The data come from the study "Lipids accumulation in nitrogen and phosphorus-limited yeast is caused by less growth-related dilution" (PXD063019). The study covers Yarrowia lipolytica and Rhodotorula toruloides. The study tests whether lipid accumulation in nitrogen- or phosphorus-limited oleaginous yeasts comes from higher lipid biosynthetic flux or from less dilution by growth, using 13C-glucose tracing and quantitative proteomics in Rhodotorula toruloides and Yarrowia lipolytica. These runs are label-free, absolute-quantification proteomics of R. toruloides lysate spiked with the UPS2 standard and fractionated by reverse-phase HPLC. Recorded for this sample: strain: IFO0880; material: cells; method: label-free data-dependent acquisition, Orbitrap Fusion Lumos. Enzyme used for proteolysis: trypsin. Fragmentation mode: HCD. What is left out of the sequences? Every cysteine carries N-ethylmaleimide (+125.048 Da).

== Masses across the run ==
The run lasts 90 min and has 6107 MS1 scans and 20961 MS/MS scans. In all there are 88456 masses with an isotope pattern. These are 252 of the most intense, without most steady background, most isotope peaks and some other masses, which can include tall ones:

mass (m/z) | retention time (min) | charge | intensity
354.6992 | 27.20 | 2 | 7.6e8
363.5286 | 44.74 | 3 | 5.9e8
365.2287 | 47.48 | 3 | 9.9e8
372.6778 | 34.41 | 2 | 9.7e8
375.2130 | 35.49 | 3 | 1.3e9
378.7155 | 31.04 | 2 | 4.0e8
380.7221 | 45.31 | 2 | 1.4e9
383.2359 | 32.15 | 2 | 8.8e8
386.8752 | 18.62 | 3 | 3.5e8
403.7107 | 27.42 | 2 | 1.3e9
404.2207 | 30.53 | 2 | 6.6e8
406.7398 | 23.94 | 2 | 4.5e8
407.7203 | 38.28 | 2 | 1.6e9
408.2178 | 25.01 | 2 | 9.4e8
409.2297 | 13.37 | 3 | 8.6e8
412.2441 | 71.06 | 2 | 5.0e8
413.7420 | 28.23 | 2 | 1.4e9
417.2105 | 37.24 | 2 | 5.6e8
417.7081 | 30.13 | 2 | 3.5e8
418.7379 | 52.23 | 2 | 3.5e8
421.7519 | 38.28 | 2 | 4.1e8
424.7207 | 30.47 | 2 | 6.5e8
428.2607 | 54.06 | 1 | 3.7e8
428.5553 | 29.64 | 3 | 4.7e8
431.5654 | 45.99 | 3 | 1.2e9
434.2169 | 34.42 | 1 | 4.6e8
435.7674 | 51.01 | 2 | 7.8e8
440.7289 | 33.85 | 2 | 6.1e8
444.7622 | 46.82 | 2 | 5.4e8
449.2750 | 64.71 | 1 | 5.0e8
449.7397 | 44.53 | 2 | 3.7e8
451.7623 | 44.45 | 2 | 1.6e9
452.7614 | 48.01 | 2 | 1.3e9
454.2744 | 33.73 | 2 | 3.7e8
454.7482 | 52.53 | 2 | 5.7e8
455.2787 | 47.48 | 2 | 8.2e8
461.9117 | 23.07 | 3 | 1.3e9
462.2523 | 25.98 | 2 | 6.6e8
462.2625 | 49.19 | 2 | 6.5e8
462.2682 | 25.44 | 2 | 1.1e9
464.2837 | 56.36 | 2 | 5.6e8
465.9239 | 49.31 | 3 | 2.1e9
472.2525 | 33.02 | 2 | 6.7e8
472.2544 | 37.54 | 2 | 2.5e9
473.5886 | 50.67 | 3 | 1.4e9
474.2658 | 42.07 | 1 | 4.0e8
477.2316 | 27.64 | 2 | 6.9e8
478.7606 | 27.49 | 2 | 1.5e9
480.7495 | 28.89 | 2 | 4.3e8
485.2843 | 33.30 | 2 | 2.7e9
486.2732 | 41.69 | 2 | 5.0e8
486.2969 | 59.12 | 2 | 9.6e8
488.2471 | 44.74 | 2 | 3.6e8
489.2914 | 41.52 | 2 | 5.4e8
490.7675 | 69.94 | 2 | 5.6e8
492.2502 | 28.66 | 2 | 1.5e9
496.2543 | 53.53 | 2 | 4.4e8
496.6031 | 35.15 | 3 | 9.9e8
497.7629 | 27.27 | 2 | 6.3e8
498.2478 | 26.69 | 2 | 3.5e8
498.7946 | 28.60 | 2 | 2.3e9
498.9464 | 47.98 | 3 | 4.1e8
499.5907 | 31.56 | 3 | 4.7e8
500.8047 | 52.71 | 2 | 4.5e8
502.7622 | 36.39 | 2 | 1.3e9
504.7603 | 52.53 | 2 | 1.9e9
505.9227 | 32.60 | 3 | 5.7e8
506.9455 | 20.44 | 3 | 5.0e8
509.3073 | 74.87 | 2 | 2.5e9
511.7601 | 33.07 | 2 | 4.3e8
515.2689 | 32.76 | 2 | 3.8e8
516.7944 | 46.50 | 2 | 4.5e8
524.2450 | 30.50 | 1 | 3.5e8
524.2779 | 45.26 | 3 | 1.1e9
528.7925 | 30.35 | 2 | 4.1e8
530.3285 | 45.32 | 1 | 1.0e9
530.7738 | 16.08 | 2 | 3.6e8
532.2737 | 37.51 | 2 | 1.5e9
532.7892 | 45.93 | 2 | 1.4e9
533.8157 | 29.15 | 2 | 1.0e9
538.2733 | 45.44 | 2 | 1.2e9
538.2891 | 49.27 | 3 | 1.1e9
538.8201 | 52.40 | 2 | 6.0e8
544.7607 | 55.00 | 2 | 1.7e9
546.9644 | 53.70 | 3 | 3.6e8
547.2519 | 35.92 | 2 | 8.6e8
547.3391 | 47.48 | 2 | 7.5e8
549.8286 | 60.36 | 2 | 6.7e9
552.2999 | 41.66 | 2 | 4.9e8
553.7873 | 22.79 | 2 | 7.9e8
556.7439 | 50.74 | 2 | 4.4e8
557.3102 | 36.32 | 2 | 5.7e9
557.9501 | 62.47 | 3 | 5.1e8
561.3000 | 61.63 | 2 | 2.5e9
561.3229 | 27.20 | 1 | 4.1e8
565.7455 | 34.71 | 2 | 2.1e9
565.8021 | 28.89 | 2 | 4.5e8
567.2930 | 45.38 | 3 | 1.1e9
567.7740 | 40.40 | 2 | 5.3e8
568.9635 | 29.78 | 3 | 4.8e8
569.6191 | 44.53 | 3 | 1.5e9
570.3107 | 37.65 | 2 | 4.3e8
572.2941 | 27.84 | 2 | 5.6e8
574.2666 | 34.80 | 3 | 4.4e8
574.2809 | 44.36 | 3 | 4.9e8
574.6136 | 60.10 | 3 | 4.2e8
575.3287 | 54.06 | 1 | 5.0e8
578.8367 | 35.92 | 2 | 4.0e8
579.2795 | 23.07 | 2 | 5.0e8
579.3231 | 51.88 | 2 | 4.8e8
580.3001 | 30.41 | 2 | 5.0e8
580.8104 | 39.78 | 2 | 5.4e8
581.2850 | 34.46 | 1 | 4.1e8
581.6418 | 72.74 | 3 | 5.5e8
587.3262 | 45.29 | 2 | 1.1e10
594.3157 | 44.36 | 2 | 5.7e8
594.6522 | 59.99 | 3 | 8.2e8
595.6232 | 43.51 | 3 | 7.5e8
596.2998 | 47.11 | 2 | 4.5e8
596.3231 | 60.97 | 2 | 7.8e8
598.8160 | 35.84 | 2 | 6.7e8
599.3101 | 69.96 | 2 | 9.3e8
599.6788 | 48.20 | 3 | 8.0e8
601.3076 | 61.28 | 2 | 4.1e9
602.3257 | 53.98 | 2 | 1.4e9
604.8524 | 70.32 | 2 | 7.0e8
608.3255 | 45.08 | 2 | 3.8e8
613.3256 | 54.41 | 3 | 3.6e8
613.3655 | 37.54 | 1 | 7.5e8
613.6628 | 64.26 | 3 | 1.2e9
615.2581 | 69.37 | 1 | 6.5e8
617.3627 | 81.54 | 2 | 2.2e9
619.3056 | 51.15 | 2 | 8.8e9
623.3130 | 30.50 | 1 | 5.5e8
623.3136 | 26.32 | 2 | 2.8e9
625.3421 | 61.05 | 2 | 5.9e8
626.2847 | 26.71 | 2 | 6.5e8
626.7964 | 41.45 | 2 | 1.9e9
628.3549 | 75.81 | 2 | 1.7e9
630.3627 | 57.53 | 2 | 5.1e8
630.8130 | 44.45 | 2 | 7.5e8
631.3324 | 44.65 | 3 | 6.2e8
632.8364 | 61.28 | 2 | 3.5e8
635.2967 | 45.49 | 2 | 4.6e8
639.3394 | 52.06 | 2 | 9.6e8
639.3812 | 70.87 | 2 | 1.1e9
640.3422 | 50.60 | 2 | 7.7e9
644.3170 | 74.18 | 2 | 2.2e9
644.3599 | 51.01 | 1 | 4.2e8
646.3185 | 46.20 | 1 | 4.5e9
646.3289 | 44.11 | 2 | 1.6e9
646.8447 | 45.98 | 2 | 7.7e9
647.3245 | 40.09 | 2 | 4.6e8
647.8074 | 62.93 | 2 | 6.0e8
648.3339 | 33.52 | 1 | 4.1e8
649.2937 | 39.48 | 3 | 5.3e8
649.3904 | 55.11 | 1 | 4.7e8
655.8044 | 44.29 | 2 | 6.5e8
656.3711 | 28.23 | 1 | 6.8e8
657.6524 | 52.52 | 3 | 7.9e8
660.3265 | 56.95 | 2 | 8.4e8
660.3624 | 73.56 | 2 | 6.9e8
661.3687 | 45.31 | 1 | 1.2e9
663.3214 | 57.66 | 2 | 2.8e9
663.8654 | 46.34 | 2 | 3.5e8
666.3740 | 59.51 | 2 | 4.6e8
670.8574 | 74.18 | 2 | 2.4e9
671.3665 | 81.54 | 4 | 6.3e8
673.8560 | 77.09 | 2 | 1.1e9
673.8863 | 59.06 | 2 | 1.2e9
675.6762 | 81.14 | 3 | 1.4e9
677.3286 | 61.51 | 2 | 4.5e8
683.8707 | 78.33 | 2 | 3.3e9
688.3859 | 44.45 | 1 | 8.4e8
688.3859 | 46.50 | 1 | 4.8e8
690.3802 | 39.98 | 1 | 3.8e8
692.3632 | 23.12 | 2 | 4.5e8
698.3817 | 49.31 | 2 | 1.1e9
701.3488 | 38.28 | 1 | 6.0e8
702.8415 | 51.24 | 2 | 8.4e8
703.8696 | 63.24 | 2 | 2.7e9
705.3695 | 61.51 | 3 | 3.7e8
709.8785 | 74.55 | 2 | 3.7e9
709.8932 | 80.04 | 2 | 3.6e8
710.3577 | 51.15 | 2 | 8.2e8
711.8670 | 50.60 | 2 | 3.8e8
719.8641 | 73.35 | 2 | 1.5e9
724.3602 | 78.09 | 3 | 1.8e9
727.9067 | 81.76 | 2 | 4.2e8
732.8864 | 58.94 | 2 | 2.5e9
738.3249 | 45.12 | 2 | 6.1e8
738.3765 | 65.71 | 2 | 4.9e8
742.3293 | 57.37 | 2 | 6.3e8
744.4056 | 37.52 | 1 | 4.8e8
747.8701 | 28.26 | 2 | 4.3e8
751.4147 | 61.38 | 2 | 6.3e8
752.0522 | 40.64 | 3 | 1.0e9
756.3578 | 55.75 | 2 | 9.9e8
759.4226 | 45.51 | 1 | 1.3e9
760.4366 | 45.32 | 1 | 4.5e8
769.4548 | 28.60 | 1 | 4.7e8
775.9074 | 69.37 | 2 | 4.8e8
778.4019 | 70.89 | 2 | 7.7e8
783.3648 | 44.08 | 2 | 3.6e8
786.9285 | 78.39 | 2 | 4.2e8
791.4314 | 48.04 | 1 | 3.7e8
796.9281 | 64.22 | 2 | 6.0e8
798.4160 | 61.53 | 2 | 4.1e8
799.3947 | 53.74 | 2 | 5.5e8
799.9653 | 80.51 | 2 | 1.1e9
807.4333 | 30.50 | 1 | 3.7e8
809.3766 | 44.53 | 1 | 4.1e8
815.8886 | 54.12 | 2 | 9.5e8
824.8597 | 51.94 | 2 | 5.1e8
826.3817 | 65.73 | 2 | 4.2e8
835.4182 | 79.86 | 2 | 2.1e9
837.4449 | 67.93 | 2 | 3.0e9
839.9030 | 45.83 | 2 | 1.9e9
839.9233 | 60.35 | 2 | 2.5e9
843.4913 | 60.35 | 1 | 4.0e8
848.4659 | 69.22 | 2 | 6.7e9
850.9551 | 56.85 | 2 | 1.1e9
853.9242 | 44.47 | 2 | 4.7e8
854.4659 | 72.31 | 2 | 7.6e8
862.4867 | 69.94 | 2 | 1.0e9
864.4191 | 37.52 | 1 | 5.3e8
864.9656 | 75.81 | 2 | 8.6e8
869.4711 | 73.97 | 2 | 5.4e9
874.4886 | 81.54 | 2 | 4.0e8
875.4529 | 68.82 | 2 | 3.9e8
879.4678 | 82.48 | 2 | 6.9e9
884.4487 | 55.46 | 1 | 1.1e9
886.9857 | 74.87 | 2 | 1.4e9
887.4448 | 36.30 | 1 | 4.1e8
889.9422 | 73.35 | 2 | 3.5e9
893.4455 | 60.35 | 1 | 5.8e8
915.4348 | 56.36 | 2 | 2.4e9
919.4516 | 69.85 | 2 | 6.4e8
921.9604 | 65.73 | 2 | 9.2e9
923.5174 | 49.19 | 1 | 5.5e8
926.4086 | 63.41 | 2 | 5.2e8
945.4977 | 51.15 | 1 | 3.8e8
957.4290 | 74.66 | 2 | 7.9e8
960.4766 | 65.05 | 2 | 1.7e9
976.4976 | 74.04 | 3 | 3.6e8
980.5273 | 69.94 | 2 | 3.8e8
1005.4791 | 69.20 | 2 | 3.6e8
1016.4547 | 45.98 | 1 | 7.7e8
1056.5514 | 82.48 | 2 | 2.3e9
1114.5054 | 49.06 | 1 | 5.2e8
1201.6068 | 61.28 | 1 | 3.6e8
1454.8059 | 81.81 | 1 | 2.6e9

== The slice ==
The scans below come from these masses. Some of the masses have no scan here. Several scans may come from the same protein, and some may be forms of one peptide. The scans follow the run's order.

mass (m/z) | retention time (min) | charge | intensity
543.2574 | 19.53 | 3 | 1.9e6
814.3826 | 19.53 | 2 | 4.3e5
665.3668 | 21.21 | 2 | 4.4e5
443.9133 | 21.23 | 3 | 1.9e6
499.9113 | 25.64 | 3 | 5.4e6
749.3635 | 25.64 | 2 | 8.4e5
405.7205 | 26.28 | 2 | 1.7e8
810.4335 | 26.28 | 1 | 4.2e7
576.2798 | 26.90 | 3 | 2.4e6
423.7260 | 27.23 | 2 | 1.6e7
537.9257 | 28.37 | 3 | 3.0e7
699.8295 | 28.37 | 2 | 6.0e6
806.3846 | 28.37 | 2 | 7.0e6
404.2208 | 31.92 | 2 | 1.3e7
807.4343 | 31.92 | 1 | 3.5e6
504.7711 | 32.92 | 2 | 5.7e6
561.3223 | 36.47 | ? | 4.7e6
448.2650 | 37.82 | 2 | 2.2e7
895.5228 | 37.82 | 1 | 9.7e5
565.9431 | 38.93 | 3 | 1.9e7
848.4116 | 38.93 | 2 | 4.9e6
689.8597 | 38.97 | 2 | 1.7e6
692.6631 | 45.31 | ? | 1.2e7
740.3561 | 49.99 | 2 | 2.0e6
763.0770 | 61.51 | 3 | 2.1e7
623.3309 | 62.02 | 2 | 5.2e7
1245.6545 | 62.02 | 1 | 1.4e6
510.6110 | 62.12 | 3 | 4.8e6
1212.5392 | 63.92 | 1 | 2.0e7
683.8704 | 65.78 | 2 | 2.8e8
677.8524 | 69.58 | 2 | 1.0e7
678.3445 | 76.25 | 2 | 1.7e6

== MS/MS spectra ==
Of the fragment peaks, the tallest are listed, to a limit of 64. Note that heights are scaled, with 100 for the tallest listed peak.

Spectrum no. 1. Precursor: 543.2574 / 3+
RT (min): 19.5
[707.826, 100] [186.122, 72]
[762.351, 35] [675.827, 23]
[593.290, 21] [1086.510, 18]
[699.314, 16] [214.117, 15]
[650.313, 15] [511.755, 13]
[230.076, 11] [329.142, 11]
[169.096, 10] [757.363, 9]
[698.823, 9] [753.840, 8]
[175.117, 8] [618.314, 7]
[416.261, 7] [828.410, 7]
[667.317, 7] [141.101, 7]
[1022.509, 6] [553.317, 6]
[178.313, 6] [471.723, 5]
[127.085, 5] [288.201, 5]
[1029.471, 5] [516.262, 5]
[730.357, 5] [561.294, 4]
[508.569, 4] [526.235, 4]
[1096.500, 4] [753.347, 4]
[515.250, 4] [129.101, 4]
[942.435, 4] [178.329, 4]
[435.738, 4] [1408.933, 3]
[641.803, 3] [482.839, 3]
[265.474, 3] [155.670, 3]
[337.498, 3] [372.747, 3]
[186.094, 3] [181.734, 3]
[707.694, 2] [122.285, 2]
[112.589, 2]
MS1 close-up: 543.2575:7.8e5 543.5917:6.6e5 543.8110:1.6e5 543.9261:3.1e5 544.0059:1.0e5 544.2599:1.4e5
Best match: NVDNVGSNQM[+15.9949]HQIR
Confidence: almost certain
Ions assigned: 175.117: y1, 186.122: a2, 214.117: b2, 230.076: int DN, 288.201: y2, 329.142: b3, 416.261: y3, 471.723: y7++, 515.250: y8++, 553.317: y4, 561.294: y10-CH4SO++, 593.290: y10++, 618.314: y11-CH4SO++, 641.803: y11-NH3++, 650.313: y11++, 675.827: y12-CH4SO++, 698.823: y12-H2O++, 699.314: y12-NH3++, 707.826: y12++, 757.363: y13++, 828.410: y6, 942.435: y7, 1022.509: y9-CH4SO, 1029.471: y8, 1086.510: y9

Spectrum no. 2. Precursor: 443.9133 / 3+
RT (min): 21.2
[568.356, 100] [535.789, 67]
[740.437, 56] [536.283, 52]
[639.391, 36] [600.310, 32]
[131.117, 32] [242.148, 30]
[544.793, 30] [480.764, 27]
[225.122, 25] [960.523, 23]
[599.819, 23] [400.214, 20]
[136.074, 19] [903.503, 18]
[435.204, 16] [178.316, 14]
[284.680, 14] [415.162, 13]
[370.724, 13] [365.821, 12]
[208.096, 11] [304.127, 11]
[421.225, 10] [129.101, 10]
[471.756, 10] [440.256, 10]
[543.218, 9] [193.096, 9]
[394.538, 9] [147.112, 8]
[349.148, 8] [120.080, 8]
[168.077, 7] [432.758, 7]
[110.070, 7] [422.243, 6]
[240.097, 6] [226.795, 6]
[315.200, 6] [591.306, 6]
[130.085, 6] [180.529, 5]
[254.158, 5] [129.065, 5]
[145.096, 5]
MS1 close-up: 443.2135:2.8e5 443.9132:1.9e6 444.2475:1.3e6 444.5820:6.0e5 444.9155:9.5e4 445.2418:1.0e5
Best match: LQQGYTAPRPAK
Confidence: almost certain
Ions assigned: 129.101: y1-H2O, 130.085: y1-NH3, 136.074: Imm-Y, 147.112: y1, 225.122: b2-NH3, 242.148: b2, 254.158: int PR, 284.680: y5++, 315.200: y3, 349.148: int QGY, 370.724: y7++, 471.756: y9-H2O++, 480.764: y9++, 535.789: y10-H2O++, 536.283: y10-NH3++, 544.793: y10++, 568.356: y5, 599.819: y11-H2O++, 600.310: y11-NH3++, 639.391: y6, 740.437: y7, 903.503: y8, 960.523: y9

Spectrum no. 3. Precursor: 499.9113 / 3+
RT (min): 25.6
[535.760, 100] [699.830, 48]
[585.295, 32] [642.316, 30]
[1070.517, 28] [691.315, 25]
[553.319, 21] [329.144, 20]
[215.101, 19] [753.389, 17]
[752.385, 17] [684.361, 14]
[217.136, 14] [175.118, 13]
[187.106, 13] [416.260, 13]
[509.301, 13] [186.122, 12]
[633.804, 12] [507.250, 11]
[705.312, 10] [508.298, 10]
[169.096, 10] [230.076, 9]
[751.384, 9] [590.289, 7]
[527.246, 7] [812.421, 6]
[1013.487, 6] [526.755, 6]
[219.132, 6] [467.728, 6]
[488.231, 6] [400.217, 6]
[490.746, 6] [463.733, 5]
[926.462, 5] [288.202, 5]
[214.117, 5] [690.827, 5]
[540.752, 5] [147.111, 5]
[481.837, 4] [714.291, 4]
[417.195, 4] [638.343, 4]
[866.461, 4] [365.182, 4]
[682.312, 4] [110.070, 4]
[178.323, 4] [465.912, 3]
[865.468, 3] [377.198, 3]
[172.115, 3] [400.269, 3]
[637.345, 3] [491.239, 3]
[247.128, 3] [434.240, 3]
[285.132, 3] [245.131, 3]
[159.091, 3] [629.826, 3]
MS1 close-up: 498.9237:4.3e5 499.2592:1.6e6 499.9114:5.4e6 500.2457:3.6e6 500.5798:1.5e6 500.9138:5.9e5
Compared with scan 1, the neutral mass is about 130.04 Da lighter. Shared peaks include scan 1's y1, y2, y3 and y4. Shifted by that mass, divided by the ion's charge: scan 1's y11++ to 585.295 (y10++ here).
Best match: VDNVGSNQMHQIR
Confidence: almost certain
Ions assigned: 110.070: Imm-H, 175.118: y1, 186.122: int NV-CO, 187.106: a2, 214.117: int NV, 215.101: b2, 230.076: int DN, 288.202: y2, 329.144: b3, 416.260: y3, 463.733: y7++, 507.250: y8++, 526.755: y9-H2O++, 527.246: y9-NH3++, 535.760: y9++, 553.319: y4, 585.295: y10++, 633.804: y11-NH3++, 642.316: y11++, 684.361: y5, 690.827: y12-H2O++, 691.315: y12-NH3++, 699.830: y12++, 812.421: y6, 926.462: y7, 1013.487: y8, 1070.517: y9

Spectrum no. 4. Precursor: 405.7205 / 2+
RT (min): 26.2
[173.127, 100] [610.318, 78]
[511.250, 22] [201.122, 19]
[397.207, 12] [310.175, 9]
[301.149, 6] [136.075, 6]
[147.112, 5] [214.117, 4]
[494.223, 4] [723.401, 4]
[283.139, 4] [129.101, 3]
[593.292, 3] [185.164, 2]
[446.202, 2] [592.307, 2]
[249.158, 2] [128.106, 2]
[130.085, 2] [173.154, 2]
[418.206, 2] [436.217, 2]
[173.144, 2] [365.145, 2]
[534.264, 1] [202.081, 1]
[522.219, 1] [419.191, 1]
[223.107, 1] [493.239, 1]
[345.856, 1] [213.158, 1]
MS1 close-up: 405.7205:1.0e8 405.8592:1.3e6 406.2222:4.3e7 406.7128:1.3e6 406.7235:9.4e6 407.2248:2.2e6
Best match: SLVNSYK
Confidence: almost certain
Ions assigned: 129.101: y1-H2O, 130.085: y1-NH3, 136.075: Imm-Y, 147.112: y1, 173.127: a2, 185.164: int LV-CO, 201.122: b2, 202.081: int NS, 213.158: int LV, 214.117: int VN, 283.139: int VNS-H2O, 301.149: int VNS, 310.175: y2, 365.145: int NSY, 397.207: y3, 493.239: y4-H2O, 494.223: y4-NH3, 511.250: y4, 592.307: y5-H2O, 593.292: y5-NH3, 610.318: y5, 723.401: y6

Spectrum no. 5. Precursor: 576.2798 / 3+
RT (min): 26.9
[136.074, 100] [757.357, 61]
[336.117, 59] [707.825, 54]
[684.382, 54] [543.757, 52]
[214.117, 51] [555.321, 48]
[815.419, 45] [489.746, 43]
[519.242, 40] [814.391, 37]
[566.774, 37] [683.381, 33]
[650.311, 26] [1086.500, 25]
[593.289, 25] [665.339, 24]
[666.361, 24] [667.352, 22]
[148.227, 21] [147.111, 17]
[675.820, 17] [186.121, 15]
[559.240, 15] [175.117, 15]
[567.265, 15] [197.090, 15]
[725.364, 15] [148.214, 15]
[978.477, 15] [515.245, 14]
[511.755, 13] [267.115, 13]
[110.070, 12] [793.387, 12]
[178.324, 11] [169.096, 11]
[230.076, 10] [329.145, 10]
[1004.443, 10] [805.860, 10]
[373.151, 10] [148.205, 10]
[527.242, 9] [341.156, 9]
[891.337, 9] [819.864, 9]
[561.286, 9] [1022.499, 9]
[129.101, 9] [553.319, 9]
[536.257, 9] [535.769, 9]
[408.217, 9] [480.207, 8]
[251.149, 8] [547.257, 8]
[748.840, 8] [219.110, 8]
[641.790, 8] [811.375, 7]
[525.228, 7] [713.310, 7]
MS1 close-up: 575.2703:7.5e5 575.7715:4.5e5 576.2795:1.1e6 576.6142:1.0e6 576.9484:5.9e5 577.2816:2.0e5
Compared with scan 1, this peptide measures about 99.07 Da heavier. Recurring here: scan 1's y1, y4, y8++, y9, y10++, y11++, y12++ and y13++.
Best match: VNVDNVGSNQM[+15.9949]HQIR
Confidence: almost certain
Ions assigned: 110.070: Imm-H, 175.117: y1, 186.121: a2, 197.090: b2-NH3, 214.117: b2, 329.145: int NVD, 511.755: y9-CH4SO++, 515.245: y8++, 525.228: b5-NH3, 543.757: y9++, 553.319: y4, 593.289: y10++, 650.311: y11++, 675.820: y12-CH4SO++, 707.825: y12++, 725.364: y13-CH4SO++, 748.840: y13-NH3++, 757.357: y13++, 805.860: y14-NH3++, 811.375: y6-NH3, 1086.500: y9

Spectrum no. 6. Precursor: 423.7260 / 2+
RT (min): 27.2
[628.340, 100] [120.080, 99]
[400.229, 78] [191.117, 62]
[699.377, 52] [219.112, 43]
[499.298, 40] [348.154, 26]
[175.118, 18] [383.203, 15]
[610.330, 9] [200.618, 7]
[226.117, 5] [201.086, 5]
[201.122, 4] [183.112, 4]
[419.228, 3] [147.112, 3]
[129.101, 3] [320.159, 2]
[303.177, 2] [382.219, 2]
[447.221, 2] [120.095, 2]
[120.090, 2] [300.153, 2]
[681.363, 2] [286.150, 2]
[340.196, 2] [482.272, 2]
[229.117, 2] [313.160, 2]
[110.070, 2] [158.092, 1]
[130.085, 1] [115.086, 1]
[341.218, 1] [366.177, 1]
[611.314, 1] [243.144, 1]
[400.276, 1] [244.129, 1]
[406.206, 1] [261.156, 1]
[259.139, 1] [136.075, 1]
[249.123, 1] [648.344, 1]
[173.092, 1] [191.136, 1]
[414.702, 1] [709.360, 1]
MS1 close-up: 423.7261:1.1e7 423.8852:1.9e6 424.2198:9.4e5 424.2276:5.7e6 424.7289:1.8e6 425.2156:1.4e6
Best match: FAEVPQR
Confidence: almost certain
Ions assigned: 120.080: Imm-F, 158.092: y1-NH3, 173.092: int AE-CO, 175.118: y1, 191.117: a2, 201.086: int AE, 201.122: int EV-CO, 219.112: b2, 226.117: int PQ, 229.117: int EV, 286.150: y2-NH3, 300.153: int AEV, 303.177: y2, 320.159: a3, 348.154: b3, 382.219: y3-H2O, 383.203: y3-NH3, 400.229: y3, 419.228: a4, 447.221: b4, 482.272: y4-NH3, 499.298: y4, 610.330: y5-H2O, 611.314: y5-NH3, 628.340: y5, 681.363: y6-H2O, 699.377: y6

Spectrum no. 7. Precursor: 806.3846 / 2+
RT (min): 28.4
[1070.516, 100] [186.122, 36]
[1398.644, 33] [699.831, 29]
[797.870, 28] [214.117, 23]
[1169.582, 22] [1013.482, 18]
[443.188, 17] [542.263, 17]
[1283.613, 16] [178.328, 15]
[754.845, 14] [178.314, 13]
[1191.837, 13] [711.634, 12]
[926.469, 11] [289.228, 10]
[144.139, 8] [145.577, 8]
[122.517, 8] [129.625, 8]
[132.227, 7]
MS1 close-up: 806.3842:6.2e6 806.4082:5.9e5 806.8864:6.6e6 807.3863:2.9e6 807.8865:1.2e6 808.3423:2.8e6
Relative to scan 1, this peptide measures about 16.00 Da lighter. Shared peaks include that scan's b2. Moved by the same mass, divided by the ion's charge: that scan's y8 to 1013.482, y9 to 1070.516, y12++ to 699.831.
Best match: NVDNVGSNQMHQIR
Confidence: highly likely
Ions assigned: 186.122: a2, 214.117: b2, 443.188: b4, 542.263: b5, 699.831: y12++, 797.870: prec-NH3++, 926.469: y7, 1013.482: y8, 1070.516: y9, 1169.582: y10, 1283.613: y11, 1398.644: y12

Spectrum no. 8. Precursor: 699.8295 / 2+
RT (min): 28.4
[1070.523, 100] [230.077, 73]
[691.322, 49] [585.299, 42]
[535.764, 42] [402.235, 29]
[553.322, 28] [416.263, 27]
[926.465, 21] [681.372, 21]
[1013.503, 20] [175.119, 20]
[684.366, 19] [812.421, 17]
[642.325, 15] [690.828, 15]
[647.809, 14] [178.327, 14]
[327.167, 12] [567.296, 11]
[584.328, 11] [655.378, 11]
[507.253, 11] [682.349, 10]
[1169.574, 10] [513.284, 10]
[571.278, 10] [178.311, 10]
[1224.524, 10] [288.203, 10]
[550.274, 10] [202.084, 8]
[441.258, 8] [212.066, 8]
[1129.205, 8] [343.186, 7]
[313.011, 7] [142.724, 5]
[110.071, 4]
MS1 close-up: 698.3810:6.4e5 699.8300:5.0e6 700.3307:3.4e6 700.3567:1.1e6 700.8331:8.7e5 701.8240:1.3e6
Compared with scan 3, the neutral mass is about 99.07 Da lighter. Shared peaks include scan 3's y6, y7, y8, y8++, y9, y9++, y10++ and y11++. Moved by the same mass: scan 3's b3 to 230.077 (b2 here).
Best match: DNVGSNQMHQIR
Confidence: almost certain
Ions assigned: 110.071: Imm-H, 175.119: y1, 202.084: a2, 212.066: b2-H2O, 230.077: b2, 288.203: y2, 416.263: y3, 507.253: y8++, 535.764: y9++, 553.322: y4, 585.299: y10++, 642.325: y11++, 684.366: y5, 690.828: prec-H2O++, 691.322: prec-NH3++, 812.421: y6, 926.465: y7, 1013.503: y8, 1070.523: y9, 1169.574: y10, 1224.524: b11

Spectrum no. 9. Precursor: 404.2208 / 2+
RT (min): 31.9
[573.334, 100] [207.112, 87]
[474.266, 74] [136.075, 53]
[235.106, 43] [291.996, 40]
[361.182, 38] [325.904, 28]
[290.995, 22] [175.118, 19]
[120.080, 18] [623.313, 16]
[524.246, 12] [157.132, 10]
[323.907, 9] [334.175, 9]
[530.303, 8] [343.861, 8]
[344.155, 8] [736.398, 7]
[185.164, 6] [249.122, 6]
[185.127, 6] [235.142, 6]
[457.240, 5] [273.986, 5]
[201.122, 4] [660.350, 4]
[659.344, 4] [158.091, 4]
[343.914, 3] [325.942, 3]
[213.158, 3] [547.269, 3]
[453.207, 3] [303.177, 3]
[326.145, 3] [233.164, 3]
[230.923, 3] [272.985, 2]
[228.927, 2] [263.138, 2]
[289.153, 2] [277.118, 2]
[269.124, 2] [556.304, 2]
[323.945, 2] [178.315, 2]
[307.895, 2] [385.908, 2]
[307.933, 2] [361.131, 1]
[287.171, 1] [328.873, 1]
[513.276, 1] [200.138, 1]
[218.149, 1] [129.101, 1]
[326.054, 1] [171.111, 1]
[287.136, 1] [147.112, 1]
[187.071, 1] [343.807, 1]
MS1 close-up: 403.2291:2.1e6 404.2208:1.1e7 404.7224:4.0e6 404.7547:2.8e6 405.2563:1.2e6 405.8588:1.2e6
Best match: AYVLGER
Confidence: almost certain
Ions assigned: 136.075: Imm-Y, 158.091: y1-NH3, 171.111: int LG, 175.118: y1, 185.164: int VL-CO, 187.071: int GE, 207.112: a2, 213.158: int VL, 235.106: b2, 235.142: int YV-CO, 263.138: int YV, 287.136: y2-NH3, 287.171: y5++, 334.175: b3, 344.155: y3-NH3, 361.182: y3, 457.240: y4-NH3, 474.266: y4, 556.304: y5-NH3, 573.334: y5, 736.398: y6

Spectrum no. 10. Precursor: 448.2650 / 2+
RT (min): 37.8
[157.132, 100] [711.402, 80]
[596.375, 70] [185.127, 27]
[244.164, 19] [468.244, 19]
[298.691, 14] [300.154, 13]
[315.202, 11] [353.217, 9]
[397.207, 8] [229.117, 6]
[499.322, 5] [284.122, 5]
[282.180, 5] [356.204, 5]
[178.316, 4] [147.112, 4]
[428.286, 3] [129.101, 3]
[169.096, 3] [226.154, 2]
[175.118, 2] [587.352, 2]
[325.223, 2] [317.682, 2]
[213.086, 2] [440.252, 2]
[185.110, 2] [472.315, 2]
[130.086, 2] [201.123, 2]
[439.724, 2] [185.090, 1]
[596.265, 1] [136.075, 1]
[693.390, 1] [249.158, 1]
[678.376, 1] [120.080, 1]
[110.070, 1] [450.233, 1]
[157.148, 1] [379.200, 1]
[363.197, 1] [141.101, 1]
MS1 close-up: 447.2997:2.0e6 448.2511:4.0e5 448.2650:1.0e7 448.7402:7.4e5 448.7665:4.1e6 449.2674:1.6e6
Best match: AIDPALAPK
Confidence: almost certain
Ions assigned: 129.101: y1-H2O, 130.086: y1-NH3, 141.101: int PA-CO, 147.112: y1, 157.132: a2, 169.096: int PA, 185.090: int DP-CO, 185.127: b2, 201.123: int ID-CO, 213.086: int DP, 226.154: y2-H2O, 229.117: int ID, 244.164: y2, 282.180: int PAL, 284.122: int DPA, 298.691: y6++, 300.154: b3, 315.202: y3, 353.217: int PALA, 356.204: y7++, 379.200: b4-H2O, 397.207: b4, 428.286: y4, 440.252: a5, 450.233: b5-H2O, 468.244: b5, 499.322: y5, 596.375: y6, 693.390: y7-H2O, 711.402: y7

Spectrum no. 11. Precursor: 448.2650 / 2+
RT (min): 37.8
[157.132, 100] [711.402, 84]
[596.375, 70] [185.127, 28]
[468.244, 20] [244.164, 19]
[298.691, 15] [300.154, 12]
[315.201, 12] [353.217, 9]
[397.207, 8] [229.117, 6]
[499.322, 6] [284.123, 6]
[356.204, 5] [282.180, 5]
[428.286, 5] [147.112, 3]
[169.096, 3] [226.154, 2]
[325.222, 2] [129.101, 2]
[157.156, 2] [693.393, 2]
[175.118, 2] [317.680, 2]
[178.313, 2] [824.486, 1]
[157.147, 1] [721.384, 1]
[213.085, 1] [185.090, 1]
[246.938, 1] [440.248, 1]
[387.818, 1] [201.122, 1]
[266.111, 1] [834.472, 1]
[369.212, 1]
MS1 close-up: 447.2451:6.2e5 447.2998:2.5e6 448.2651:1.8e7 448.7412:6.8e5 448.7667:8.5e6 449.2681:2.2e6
Same precursor as scan 10 and at about the same time. The peaks in common include that scan's y2, y3, y4, y5, y6, y6++, y7 and y7++.
Best match: AIDPALAPK
Confidence: almost certain
Ions assigned: 129.101: y1-H2O, 147.112: y1, 157.132: a2, 169.096: int PA, 185.090: int DP-CO, 185.127: b2, 201.122: int ID-CO, 213.085: int DP, 226.154: y2-H2O, 229.117: int ID, 244.164: y2, 282.180: int PAL, 284.123: int DPA, 298.691: y6++, 300.154: b3, 315.201: y3, 353.217: int PALA, 356.204: y7++, 369.212: a4, 397.207: b4, 428.286: y4, 440.248: a5, 468.244: b5, 499.322: y5, 596.375: y6, 693.393: y7-H2O, 711.402: y7, 824.486: y8

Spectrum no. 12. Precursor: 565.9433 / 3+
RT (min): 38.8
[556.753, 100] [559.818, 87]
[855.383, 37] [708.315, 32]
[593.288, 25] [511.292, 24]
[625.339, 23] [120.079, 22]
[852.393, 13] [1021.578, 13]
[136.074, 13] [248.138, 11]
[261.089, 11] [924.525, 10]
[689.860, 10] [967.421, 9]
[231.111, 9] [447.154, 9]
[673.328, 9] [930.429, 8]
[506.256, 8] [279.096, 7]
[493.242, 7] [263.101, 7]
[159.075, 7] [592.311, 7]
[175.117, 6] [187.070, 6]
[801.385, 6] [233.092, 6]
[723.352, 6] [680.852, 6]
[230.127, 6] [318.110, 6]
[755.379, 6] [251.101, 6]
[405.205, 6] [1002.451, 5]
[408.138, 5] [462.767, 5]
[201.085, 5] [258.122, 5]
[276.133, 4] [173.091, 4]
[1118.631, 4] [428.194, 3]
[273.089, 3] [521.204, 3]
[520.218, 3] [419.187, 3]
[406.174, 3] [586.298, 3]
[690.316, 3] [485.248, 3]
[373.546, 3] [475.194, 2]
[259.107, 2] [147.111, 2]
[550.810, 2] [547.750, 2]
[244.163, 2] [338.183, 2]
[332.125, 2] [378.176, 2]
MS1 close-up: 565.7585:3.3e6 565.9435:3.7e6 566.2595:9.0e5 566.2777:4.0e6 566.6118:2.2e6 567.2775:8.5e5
Best match: DAMEMPPPARPGTTPK
Confidence: almost certain
Ions assigned: 147.111: y1, 159.075: a2, 187.070: b2, 244.163: y2, 318.110: b3, 332.125: int AME, 447.154: b4, 462.767: y9++, 511.292: y10++, 550.810: y11-H2O++, 559.818: y11++, 625.339: y12++, 680.852: y13-H2O++, 689.860: y13++, 755.379: y14++, 924.525: y9, 1021.578: y10, 1118.631: y11
Further peaks fit a co-eluting peptide: YDEMVSQMK, 2+, precursor 565.75. Ions: 279.096: b2, 408.138: b3, 493.242: y4, 592.311: y5, 723.352: y6, 852.393: y7, 967.421: y8

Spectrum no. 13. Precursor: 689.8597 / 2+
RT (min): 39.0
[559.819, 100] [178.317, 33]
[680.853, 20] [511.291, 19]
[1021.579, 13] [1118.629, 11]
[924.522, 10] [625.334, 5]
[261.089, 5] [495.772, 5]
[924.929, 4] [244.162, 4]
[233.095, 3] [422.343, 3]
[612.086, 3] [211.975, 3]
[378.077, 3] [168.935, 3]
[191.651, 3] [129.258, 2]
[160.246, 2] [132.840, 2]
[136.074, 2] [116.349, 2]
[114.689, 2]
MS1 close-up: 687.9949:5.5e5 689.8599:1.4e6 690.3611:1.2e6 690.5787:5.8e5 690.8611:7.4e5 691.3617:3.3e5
Relative to scan 12, the neutral mass is about 317.10 Da lighter. Shared peaks include that scan's y2, y9, y10, y10++, y11, y11++ and y12++.
Best match: EMPPPARPGTTPK
Confidence: highly likely
Ions assigned: 233.095: a2, 244.162: y2, 261.089: b2, 511.291: y10++, 559.819: y11++, 625.334: y12++, 680.853: prec-H2O++, 924.522: y9, 1021.579: y10, 1118.629: y11

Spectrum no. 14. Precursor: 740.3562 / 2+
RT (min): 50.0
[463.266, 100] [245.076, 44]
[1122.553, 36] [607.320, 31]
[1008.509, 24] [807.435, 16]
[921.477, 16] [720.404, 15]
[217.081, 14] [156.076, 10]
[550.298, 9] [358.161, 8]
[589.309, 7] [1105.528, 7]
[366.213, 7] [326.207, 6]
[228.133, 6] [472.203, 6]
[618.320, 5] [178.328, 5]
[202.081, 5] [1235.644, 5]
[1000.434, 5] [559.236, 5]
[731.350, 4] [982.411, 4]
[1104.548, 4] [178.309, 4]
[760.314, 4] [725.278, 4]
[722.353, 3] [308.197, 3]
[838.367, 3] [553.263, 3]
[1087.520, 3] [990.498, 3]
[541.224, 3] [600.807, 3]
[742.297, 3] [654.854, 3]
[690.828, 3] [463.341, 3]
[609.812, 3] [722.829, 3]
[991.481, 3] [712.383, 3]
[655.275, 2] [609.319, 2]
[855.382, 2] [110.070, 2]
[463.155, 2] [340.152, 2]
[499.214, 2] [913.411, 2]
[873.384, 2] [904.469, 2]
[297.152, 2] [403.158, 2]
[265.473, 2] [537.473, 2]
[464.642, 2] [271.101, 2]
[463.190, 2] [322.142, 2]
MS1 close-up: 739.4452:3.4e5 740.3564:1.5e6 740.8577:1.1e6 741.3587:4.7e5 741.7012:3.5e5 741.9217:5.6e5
Best match: DEINSNSLGSPPLH
Confidence: almost certain
Ions assigned: 110.070: Imm-H, 156.076: y1, 202.081: int NS, 217.081: a2, 228.133: int IN, 245.076: b2, 308.197: int PPL, 340.152: b3-H2O, 358.161: b3, 366.213: y3, 403.158: int NSNS, 463.266: y4, 472.203: b4, 541.224: b5-H2O, 550.298: y5, 553.263: y11-NH3++, 559.236: b5, 589.309: y6-H2O, 607.320: y6, 609.319: y12-H2O++, 609.812: y12-NH3++, 618.320: y12++, 720.404: y7, 731.350: prec-H2O++, 742.297: b7-H2O, 760.314: b7, 807.435: y8, 855.382: b8-H2O, 921.477: y9, 990.498: y10-H2O, 991.481: y10-NH3, 1008.509: y10, 1104.548: y11-H2O, 1105.528: y11-NH3, 1122.553: y11, 1235.644: y12

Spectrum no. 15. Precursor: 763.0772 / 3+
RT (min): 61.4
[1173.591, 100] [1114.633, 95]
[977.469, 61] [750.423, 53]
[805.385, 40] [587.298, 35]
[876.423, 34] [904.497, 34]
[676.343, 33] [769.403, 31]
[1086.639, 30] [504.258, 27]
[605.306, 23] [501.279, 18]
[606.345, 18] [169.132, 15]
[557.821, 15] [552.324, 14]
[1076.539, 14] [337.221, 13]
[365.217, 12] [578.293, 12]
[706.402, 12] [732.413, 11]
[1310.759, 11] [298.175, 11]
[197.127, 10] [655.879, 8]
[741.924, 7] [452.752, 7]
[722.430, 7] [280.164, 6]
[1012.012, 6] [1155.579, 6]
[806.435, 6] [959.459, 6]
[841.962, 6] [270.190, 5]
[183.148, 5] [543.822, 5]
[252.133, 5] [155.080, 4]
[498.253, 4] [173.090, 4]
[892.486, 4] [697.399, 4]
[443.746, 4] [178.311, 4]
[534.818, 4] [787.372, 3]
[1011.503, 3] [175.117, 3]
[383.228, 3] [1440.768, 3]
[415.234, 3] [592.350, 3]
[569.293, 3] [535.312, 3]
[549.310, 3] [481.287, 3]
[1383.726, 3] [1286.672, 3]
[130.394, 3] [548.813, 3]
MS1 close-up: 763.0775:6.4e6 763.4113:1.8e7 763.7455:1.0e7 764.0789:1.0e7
Best match: RLPNAPTPGPLPVTAEATPMTR
Confidence: almost certain
Ions assigned: 155.080: int PG, 169.132: int PV-CO, 173.090: int TA, 175.117: y1, 197.127: int PV, 252.133: int PGP, 270.190: b2, 280.164: int PVT-H2O, 298.175: int PVT, 365.217: int PGPL, 415.234: b8-H2O++, 443.746: b9-H2O++, 452.752: b9++, 481.287: b4, 498.253: int PVTAE, 501.279: b10++, 504.258: y4, 548.813: b11-H2O++, 549.310: b11-NH3++, 552.324: b5, 557.821: b11++, 569.293: int PVTAEA, 578.293: y11-H2O++, 587.298: y11++, 605.306: y5, 606.345: b12++, 655.879: b13++, 676.343: y6, 697.399: b14-H2O++, 706.402: b14++, 722.430: a7, 732.413: b7-H2O, 741.924: b15++, 750.423: b7, 769.403: y15++, 787.372: y7-H2O, 805.385: y7, 841.962: b17++, 876.423: y8, 892.486: b18++, 904.497: b9, 959.459: y9-H2O, 977.469: y9, 1076.539: y10, 1086.639: a11, 1114.633: b11, 1155.579: y11-H2O, 1173.591: y11, 1286.672: y12, 1310.759: b13, 1383.726: y13

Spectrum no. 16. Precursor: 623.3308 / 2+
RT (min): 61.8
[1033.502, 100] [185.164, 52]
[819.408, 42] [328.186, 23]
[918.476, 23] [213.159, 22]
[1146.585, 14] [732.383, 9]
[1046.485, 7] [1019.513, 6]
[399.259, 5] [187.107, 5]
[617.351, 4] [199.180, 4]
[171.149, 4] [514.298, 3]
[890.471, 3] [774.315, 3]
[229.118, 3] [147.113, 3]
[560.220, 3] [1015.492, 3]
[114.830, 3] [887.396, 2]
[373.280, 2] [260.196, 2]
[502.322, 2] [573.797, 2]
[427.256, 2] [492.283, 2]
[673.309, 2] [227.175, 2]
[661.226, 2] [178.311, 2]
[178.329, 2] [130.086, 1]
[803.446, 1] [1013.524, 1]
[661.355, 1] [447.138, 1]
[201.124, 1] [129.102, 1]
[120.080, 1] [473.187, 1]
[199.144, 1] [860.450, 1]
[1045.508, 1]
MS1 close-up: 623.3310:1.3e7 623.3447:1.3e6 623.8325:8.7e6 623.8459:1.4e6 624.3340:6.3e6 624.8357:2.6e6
Best match: VLDVSDDELLK
Confidence: almost certain
Ions assigned: 129.102: y1-H2O, 130.086: y1-NH3, 147.113: y1, 185.164: a2, 187.107: int VS, 199.180: int LL-CO, 201.124: int LD-CO, 213.159: b2, 227.175: int LL, 229.118: int LD, 260.196: y2, 328.186: b3, 373.280: y3, 399.259: a4, 427.256: b4, 447.138: int SDDE, 473.187: int DDEL, 502.322: y4, 573.797: y10++, 617.351: y5, 732.383: y6, 819.408: y7, 918.476: y8, 1015.492: y9-H2O, 1033.502: y9, 1146.585: y10

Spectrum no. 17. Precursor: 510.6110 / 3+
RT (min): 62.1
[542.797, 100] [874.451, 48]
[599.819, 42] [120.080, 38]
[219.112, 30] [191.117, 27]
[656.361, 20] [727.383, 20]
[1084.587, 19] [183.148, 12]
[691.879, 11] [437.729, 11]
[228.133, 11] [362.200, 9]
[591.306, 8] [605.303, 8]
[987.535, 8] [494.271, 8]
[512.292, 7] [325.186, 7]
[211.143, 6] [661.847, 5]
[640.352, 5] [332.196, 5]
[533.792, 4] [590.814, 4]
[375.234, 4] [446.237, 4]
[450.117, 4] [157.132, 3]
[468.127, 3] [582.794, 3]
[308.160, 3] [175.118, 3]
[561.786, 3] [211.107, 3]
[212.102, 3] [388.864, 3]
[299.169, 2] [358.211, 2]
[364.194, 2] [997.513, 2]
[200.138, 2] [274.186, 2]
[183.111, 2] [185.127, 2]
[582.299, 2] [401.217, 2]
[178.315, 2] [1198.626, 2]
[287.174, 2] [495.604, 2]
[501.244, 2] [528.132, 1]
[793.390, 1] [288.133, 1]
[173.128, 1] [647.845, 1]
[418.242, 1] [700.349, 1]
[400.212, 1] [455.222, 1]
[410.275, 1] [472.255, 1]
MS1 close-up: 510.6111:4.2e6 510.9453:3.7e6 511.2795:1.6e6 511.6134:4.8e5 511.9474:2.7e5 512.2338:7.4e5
Best match: FAINPIFSQHTVR
Confidence: almost certain
Ions assigned: 120.080: Imm-F, 157.132: int AI-CO, 175.118: y1, 183.148: int PI-CO, 185.127: int AI, 191.117: a2, 200.138: int IN-CO, 211.143: int PI, 212.102: int NP, 219.112: b2, 228.133: int IN, 274.186: y2, 299.169: int AIN, 325.186: int INP, 332.196: b3, 358.211: y3-NH3, 364.194: y6++, 375.234: y3, 400.212: y10+++, 418.242: a4, 437.729: y7++, 446.237: b4, 472.255: int NPIF, 494.271: y8++, 512.292: y4, 533.792: y9-H2O++, 542.797: y9++, 590.814: y10-H2O++, 591.306: y10-NH3++, 599.819: y10++, 640.352: y5, 647.845: y11-NH3++, 656.361: y11++, 691.879: y12++, 727.383: y6, 874.451: y7, 987.535: y8, 1084.587: y9, 1198.626: y10

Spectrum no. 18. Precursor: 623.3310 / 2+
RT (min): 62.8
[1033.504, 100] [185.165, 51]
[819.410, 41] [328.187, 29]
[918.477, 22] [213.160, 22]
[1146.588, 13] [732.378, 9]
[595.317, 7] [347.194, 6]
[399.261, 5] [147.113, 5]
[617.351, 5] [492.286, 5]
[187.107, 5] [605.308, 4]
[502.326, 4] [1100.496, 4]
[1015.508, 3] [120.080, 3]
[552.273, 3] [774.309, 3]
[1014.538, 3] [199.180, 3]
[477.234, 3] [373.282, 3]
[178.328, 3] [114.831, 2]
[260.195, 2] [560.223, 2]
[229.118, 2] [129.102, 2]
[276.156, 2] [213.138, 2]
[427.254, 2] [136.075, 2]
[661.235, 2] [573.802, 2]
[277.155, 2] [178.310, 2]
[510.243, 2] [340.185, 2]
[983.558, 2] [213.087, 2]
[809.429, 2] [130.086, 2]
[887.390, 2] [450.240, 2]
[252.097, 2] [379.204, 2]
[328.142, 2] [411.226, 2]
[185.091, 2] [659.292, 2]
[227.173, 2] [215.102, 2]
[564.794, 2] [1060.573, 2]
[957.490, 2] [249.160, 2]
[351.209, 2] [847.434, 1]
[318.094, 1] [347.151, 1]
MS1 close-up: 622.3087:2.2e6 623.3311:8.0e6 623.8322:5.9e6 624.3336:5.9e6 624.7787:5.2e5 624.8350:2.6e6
The same precursor as scan 16. Shared peaks include scan 16's y4, y5, y6, y7, y8, y9, y10 and y10++.
Best match: VLDVSDDELLK
Confidence: almost certain
Ions assigned: 129.102: y1-H2O, 130.086: y1-NH3, 147.113: y1, 185.165: a2, 187.107: int VS, 199.180: int LL-CO, 213.160: b2, 215.102: int DV, 227.173: int LL, 229.118: int LD, 260.195: y2, 318.094: int SDD, 328.187: b3, 373.282: y3, 399.261: a4, 427.254: b4, 502.326: y4, 564.794: y10-H2O++, 573.802: y10++, 617.351: y5, 732.378: y6, 819.410: y7, 918.477: y8, 1033.504: y9, 1146.588: y10

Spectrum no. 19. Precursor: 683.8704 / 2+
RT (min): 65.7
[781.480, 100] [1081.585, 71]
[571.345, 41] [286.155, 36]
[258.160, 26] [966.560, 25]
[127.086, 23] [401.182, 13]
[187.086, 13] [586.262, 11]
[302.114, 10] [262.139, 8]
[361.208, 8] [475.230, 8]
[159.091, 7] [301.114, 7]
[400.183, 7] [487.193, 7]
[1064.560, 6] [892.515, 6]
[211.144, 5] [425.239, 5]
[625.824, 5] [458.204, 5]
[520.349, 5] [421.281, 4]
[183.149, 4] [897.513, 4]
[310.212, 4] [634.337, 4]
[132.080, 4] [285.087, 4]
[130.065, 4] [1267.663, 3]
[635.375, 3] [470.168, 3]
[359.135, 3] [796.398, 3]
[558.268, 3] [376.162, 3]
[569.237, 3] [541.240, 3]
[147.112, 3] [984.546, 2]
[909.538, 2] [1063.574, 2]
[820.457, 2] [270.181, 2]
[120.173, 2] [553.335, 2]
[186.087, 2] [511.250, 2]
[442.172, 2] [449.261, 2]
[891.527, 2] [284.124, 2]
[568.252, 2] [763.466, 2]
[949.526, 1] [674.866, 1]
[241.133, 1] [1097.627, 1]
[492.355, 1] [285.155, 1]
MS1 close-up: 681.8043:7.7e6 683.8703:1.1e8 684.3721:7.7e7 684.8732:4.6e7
Best match: VWDGQPLPIVDK
Confidence: almost certain
Ions assigned: 147.112: y1, 159.091: Imm-W, 183.149: int PL-CO, 186.087: int GQ, 211.144: int PL, 258.160: a2, 262.139: y2, 286.155: b2, 301.114: int DGQ, 302.114: int WD, 310.212: int PIV, 359.135: int WDG, 361.208: y3, 401.182: b3, 421.281: int PLPI, 425.239: int PIVD, 458.204: b4, 487.193: int WDGQ, 520.349: int PLPIV, 553.335: y5-H2O, 558.268: a5, 568.252: b5-H2O, 569.237: b5-NH3, 571.345: y5, 586.262: b5, 625.824: y11-NH3++, 634.337: y11++, 635.375: int PLPIVD, 674.866: prec-H2O++, 763.466: y7-H2O, 781.480: y7, 796.398: b7, 891.527: y8-H2O, 892.515: y8-NH3, 909.538: y8, 949.526: y9-NH3, 966.560: y9, 1063.574: y10-H2O, 1064.560: y10-NH3, 1081.585: y10, 1267.663: y11

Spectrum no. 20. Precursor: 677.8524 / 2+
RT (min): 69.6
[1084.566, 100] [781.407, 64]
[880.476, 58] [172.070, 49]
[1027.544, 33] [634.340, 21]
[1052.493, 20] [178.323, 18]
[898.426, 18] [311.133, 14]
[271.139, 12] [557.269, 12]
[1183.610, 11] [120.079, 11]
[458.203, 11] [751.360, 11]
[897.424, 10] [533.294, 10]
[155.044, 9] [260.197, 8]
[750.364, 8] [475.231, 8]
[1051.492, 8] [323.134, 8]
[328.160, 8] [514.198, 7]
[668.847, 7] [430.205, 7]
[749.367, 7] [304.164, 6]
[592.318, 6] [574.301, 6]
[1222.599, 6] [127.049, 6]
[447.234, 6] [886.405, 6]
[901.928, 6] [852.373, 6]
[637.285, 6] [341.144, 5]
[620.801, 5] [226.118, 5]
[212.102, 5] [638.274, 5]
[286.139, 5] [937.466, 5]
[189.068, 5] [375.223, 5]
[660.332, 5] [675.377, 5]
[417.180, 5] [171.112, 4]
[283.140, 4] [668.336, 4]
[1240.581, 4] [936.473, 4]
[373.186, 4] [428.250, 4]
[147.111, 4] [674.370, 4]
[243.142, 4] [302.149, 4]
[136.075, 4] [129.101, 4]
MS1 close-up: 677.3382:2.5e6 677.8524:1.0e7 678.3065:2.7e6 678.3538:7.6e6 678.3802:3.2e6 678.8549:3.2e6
Best match: GNVGFVFTSADLK
Confidence: almost certain
Ions assigned: 120.079: Imm-F, 129.101: y1-H2O, 147.111: y1, 155.044: b2-NH3, 172.070: b2, 243.142: a3, 260.197: y2, 271.139: b3, 304.164: int VGF, 311.133: b4-NH3, 328.160: b4, 375.223: y3, 428.250: y4-H2O, 447.234: a5, 458.203: b5-NH3, 475.231: b5, 533.294: y5, 557.269: b6-NH3, 574.301: b6, 592.318: y11++, 634.340: y6, 668.847: prec-H2O++, 781.407: y7, 880.476: y8, 1027.544: y9, 1084.566: y10

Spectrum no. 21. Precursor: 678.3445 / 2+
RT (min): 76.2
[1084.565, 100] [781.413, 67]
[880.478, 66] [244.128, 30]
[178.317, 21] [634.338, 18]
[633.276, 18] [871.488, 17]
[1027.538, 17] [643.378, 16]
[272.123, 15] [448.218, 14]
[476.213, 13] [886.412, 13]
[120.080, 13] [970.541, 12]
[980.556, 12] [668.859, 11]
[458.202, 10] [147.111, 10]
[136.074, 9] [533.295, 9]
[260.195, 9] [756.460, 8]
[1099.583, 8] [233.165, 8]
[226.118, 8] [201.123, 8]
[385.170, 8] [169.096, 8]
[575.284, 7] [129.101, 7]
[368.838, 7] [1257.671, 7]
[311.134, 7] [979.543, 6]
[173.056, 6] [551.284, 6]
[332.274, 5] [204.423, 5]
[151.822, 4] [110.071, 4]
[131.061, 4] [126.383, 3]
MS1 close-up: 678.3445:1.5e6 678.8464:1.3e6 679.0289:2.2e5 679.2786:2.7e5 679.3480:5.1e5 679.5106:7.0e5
Against scan 20, the neutral mass is about 0.98 Da heavier. Recurring here: scan 20's y1, y2, y5, y6, y7, y8, y9 and y10. Moved by the same mass: that scan's b2 to 173.056, b3 to 272.123, b5 to 476.213, b6 to 575.284.
Best match: GN[+0.9840]VGFVFTSADLK
Confidence: almost certain
Ions assigned: 120.080: Imm-F, 129.101: y1-H2O, 147.111: y1, 173.056: b2, 244.128: a3, 260.195: y2, 272.123: b3, 311.134: b4-H2O, 448.218: a5, 458.202: b5-H2O, 476.213: b5, 533.295: y5, 575.284: b6, 634.338: y6, 781.413: y7, 880.478: y8, 1027.538: y9, 1084.565: y10

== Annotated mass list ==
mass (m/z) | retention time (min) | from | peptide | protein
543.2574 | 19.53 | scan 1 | NVDNVGSNQM[+15.9949]HQIR | Large ribosomal subunit protein uL10 (A0A0K3C9A2)
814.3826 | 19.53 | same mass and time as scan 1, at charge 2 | NVDNVGSNQM[+15.9949]HQIR | Large ribosomal subunit protein uL10 (A0A0K3C9A2)
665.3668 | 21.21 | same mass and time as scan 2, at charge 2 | LQQGYTAPRPAK | TERF2-interacting telomeric protein 1 Myb domain-containing protein (A0A2T0A7J1)
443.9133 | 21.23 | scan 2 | LQQGYTAPRPAK | TERF2-interacting telomeric protein 1 Myb domain-containing protein (A0A2T0A7J1)
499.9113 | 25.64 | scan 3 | VDNVGSNQMHQIR | Large ribosomal subunit protein uL10 (A0A0K3C9A2)
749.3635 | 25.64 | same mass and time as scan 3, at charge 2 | VDNVGSNQMHQIR | Large ribosomal subunit protein uL10 (A0A0K3C9A2)
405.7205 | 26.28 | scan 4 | SLVNSYK | Large ribosomal subunit protein uL10 (A0A0K3C9A2)
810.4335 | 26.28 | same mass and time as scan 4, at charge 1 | SLVNSYK | Large ribosomal subunit protein uL10 (A0A0K3C9A2)
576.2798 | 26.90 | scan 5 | VNVDNVGSNQM[+15.9949]HQIR | Large ribosomal subunit protein uL10 (A0A0K3C9A2)
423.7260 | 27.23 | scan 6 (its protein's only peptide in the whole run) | FAEVPQR | Uncharacterized protein (A0A0K3CQR2) (rests on one peptide)
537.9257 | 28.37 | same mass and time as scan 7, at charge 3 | NVDNVGSNQMHQIR | Large ribosomal subunit protein uL10 (A0A0K3C9A2)
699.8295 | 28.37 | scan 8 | DNVGSNQMHQIR | Large ribosomal subunit protein uL10 (A0A0K3C9A2)
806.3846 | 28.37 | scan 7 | NVDNVGSNQMHQIR | Large ribosomal subunit protein uL10 (A0A0K3C9A2)
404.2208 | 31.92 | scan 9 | AYVLGER | RHTO0S20e02586g1_1 (A0A061BLK1)
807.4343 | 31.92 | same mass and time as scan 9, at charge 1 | AYVLGER | RHTO0S20e02586g1_1 (A0A061BLK1)
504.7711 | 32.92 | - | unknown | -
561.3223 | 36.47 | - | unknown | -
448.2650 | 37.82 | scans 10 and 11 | AIDPALAPK | RHTO0S20e02586g1_1 (A0A061BLK1)
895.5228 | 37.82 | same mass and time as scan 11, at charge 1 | AIDPALAPK | RHTO0S20e02586g1_1 (A0A061BLK1)
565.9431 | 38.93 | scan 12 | DAMEMPPPARPGTTPK | BY PROTMAP: gi|342320593|gb|EGU12533.1| Ribosome biogenesis protein tsr1 [Rhodotorula glutinis ATCC 204091] (A0A0K3CM15)
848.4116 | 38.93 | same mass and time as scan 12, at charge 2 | DAMEMPPPARPGTTPK | BY PROTMAP: gi|342320593|gb|EGU12533.1| Ribosome biogenesis protein tsr1 [Rhodotorula glutinis ATCC 204091] (A0A0K3CM15)
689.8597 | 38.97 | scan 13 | EMPPPARPGTTPK | BY PROTMAP: gi|342320593|gb|EGU12533.1| Ribosome biogenesis protein tsr1 [Rhodotorula glutinis ATCC 204091] (A0A0K3CM15)
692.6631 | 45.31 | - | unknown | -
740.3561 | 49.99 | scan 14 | DEINSNSLGSPPLH | BY PROTMAP: gi|342320593|gb|EGU12533.1| Ribosome biogenesis protein tsr1 [Rhodotorula glutinis ATCC 204091] (A0A0K3CM15)
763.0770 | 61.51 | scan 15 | RLPNAPTPGPLPVTAEATPMTR | TERF2-interacting telomeric protein 1 Myb domain-containing protein (A0A2T0A7J1)
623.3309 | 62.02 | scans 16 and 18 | VLDVSDDELLK | Large ribosomal subunit protein uL10 (A0A0K3C9A2)
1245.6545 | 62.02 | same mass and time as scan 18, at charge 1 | VLDVSDDELLK | Large ribosomal subunit protein uL10 (A0A0K3C9A2)
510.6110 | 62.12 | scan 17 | FAINPIFSQHTVR | BY PROTMAP: gi|342320593|gb|EGU12533.1| Ribosome biogenesis protein tsr1 [Rhodotorula glutinis ATCC 204091] (A0A0K3CM15)
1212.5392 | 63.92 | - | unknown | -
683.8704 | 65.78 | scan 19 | VWDGQPLPIVDK | BY PROTMAP: gi|342320593|gb|EGU12533.1| Ribosome biogenesis protein tsr1 [Rhodotorula glutinis ATCC 204091] (A0A0K3CM15)
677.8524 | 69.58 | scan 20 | GNVGFVFTSADLK | Large ribosomal subunit protein uL10 (A0A0K3C9A2)
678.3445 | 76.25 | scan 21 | GN[+0.9840]VGFVFTSADLK | Large ribosomal subunit protein uL10 (A0A0K3C9A2)

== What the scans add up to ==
- Scans 1, 3, 4, 5, 7, 8, 16, 18, 20 and 21: 7 peptides of Large ribosomal subunit protein uL10 (FGENESH: predicted gene_2.252, A0A0K3C9A2). These scans cover residues 28-42, 82-94, 201-211 and 238-244 of its 347 residues.
- Scans 2 and 15: 2 peptides of TERF2-interacting telomeric protein 1 Myb domain-containing protein (AAT19DRAFT_15453, A0A2T0A7J1). These scans cover residues 738-749 and 865-886 of its 1066 residues.
- Scans 9, 10 and 11: 2 peptides of RHTO0S20e02586g1_1 (RHTO0S_20e02586g, A0A061BLK1). These scans cover residues 82-88 and 102-110 of its 290 residues.
- Scans 12, 13, 14, 17 and 19: 5 peptides of BY PROTMAP: gi|342320593|gb|EGU12533.1| Ribosome biogenesis protein tsr1 [Rhodotorula glutinis ATCC 204091] (FGENESH: predicted gene_12.9, A0A0K3CM15). These scans cover residues 871-886, 1075-1087, 1251-1262 and 1569-1582 of its 1957 residues.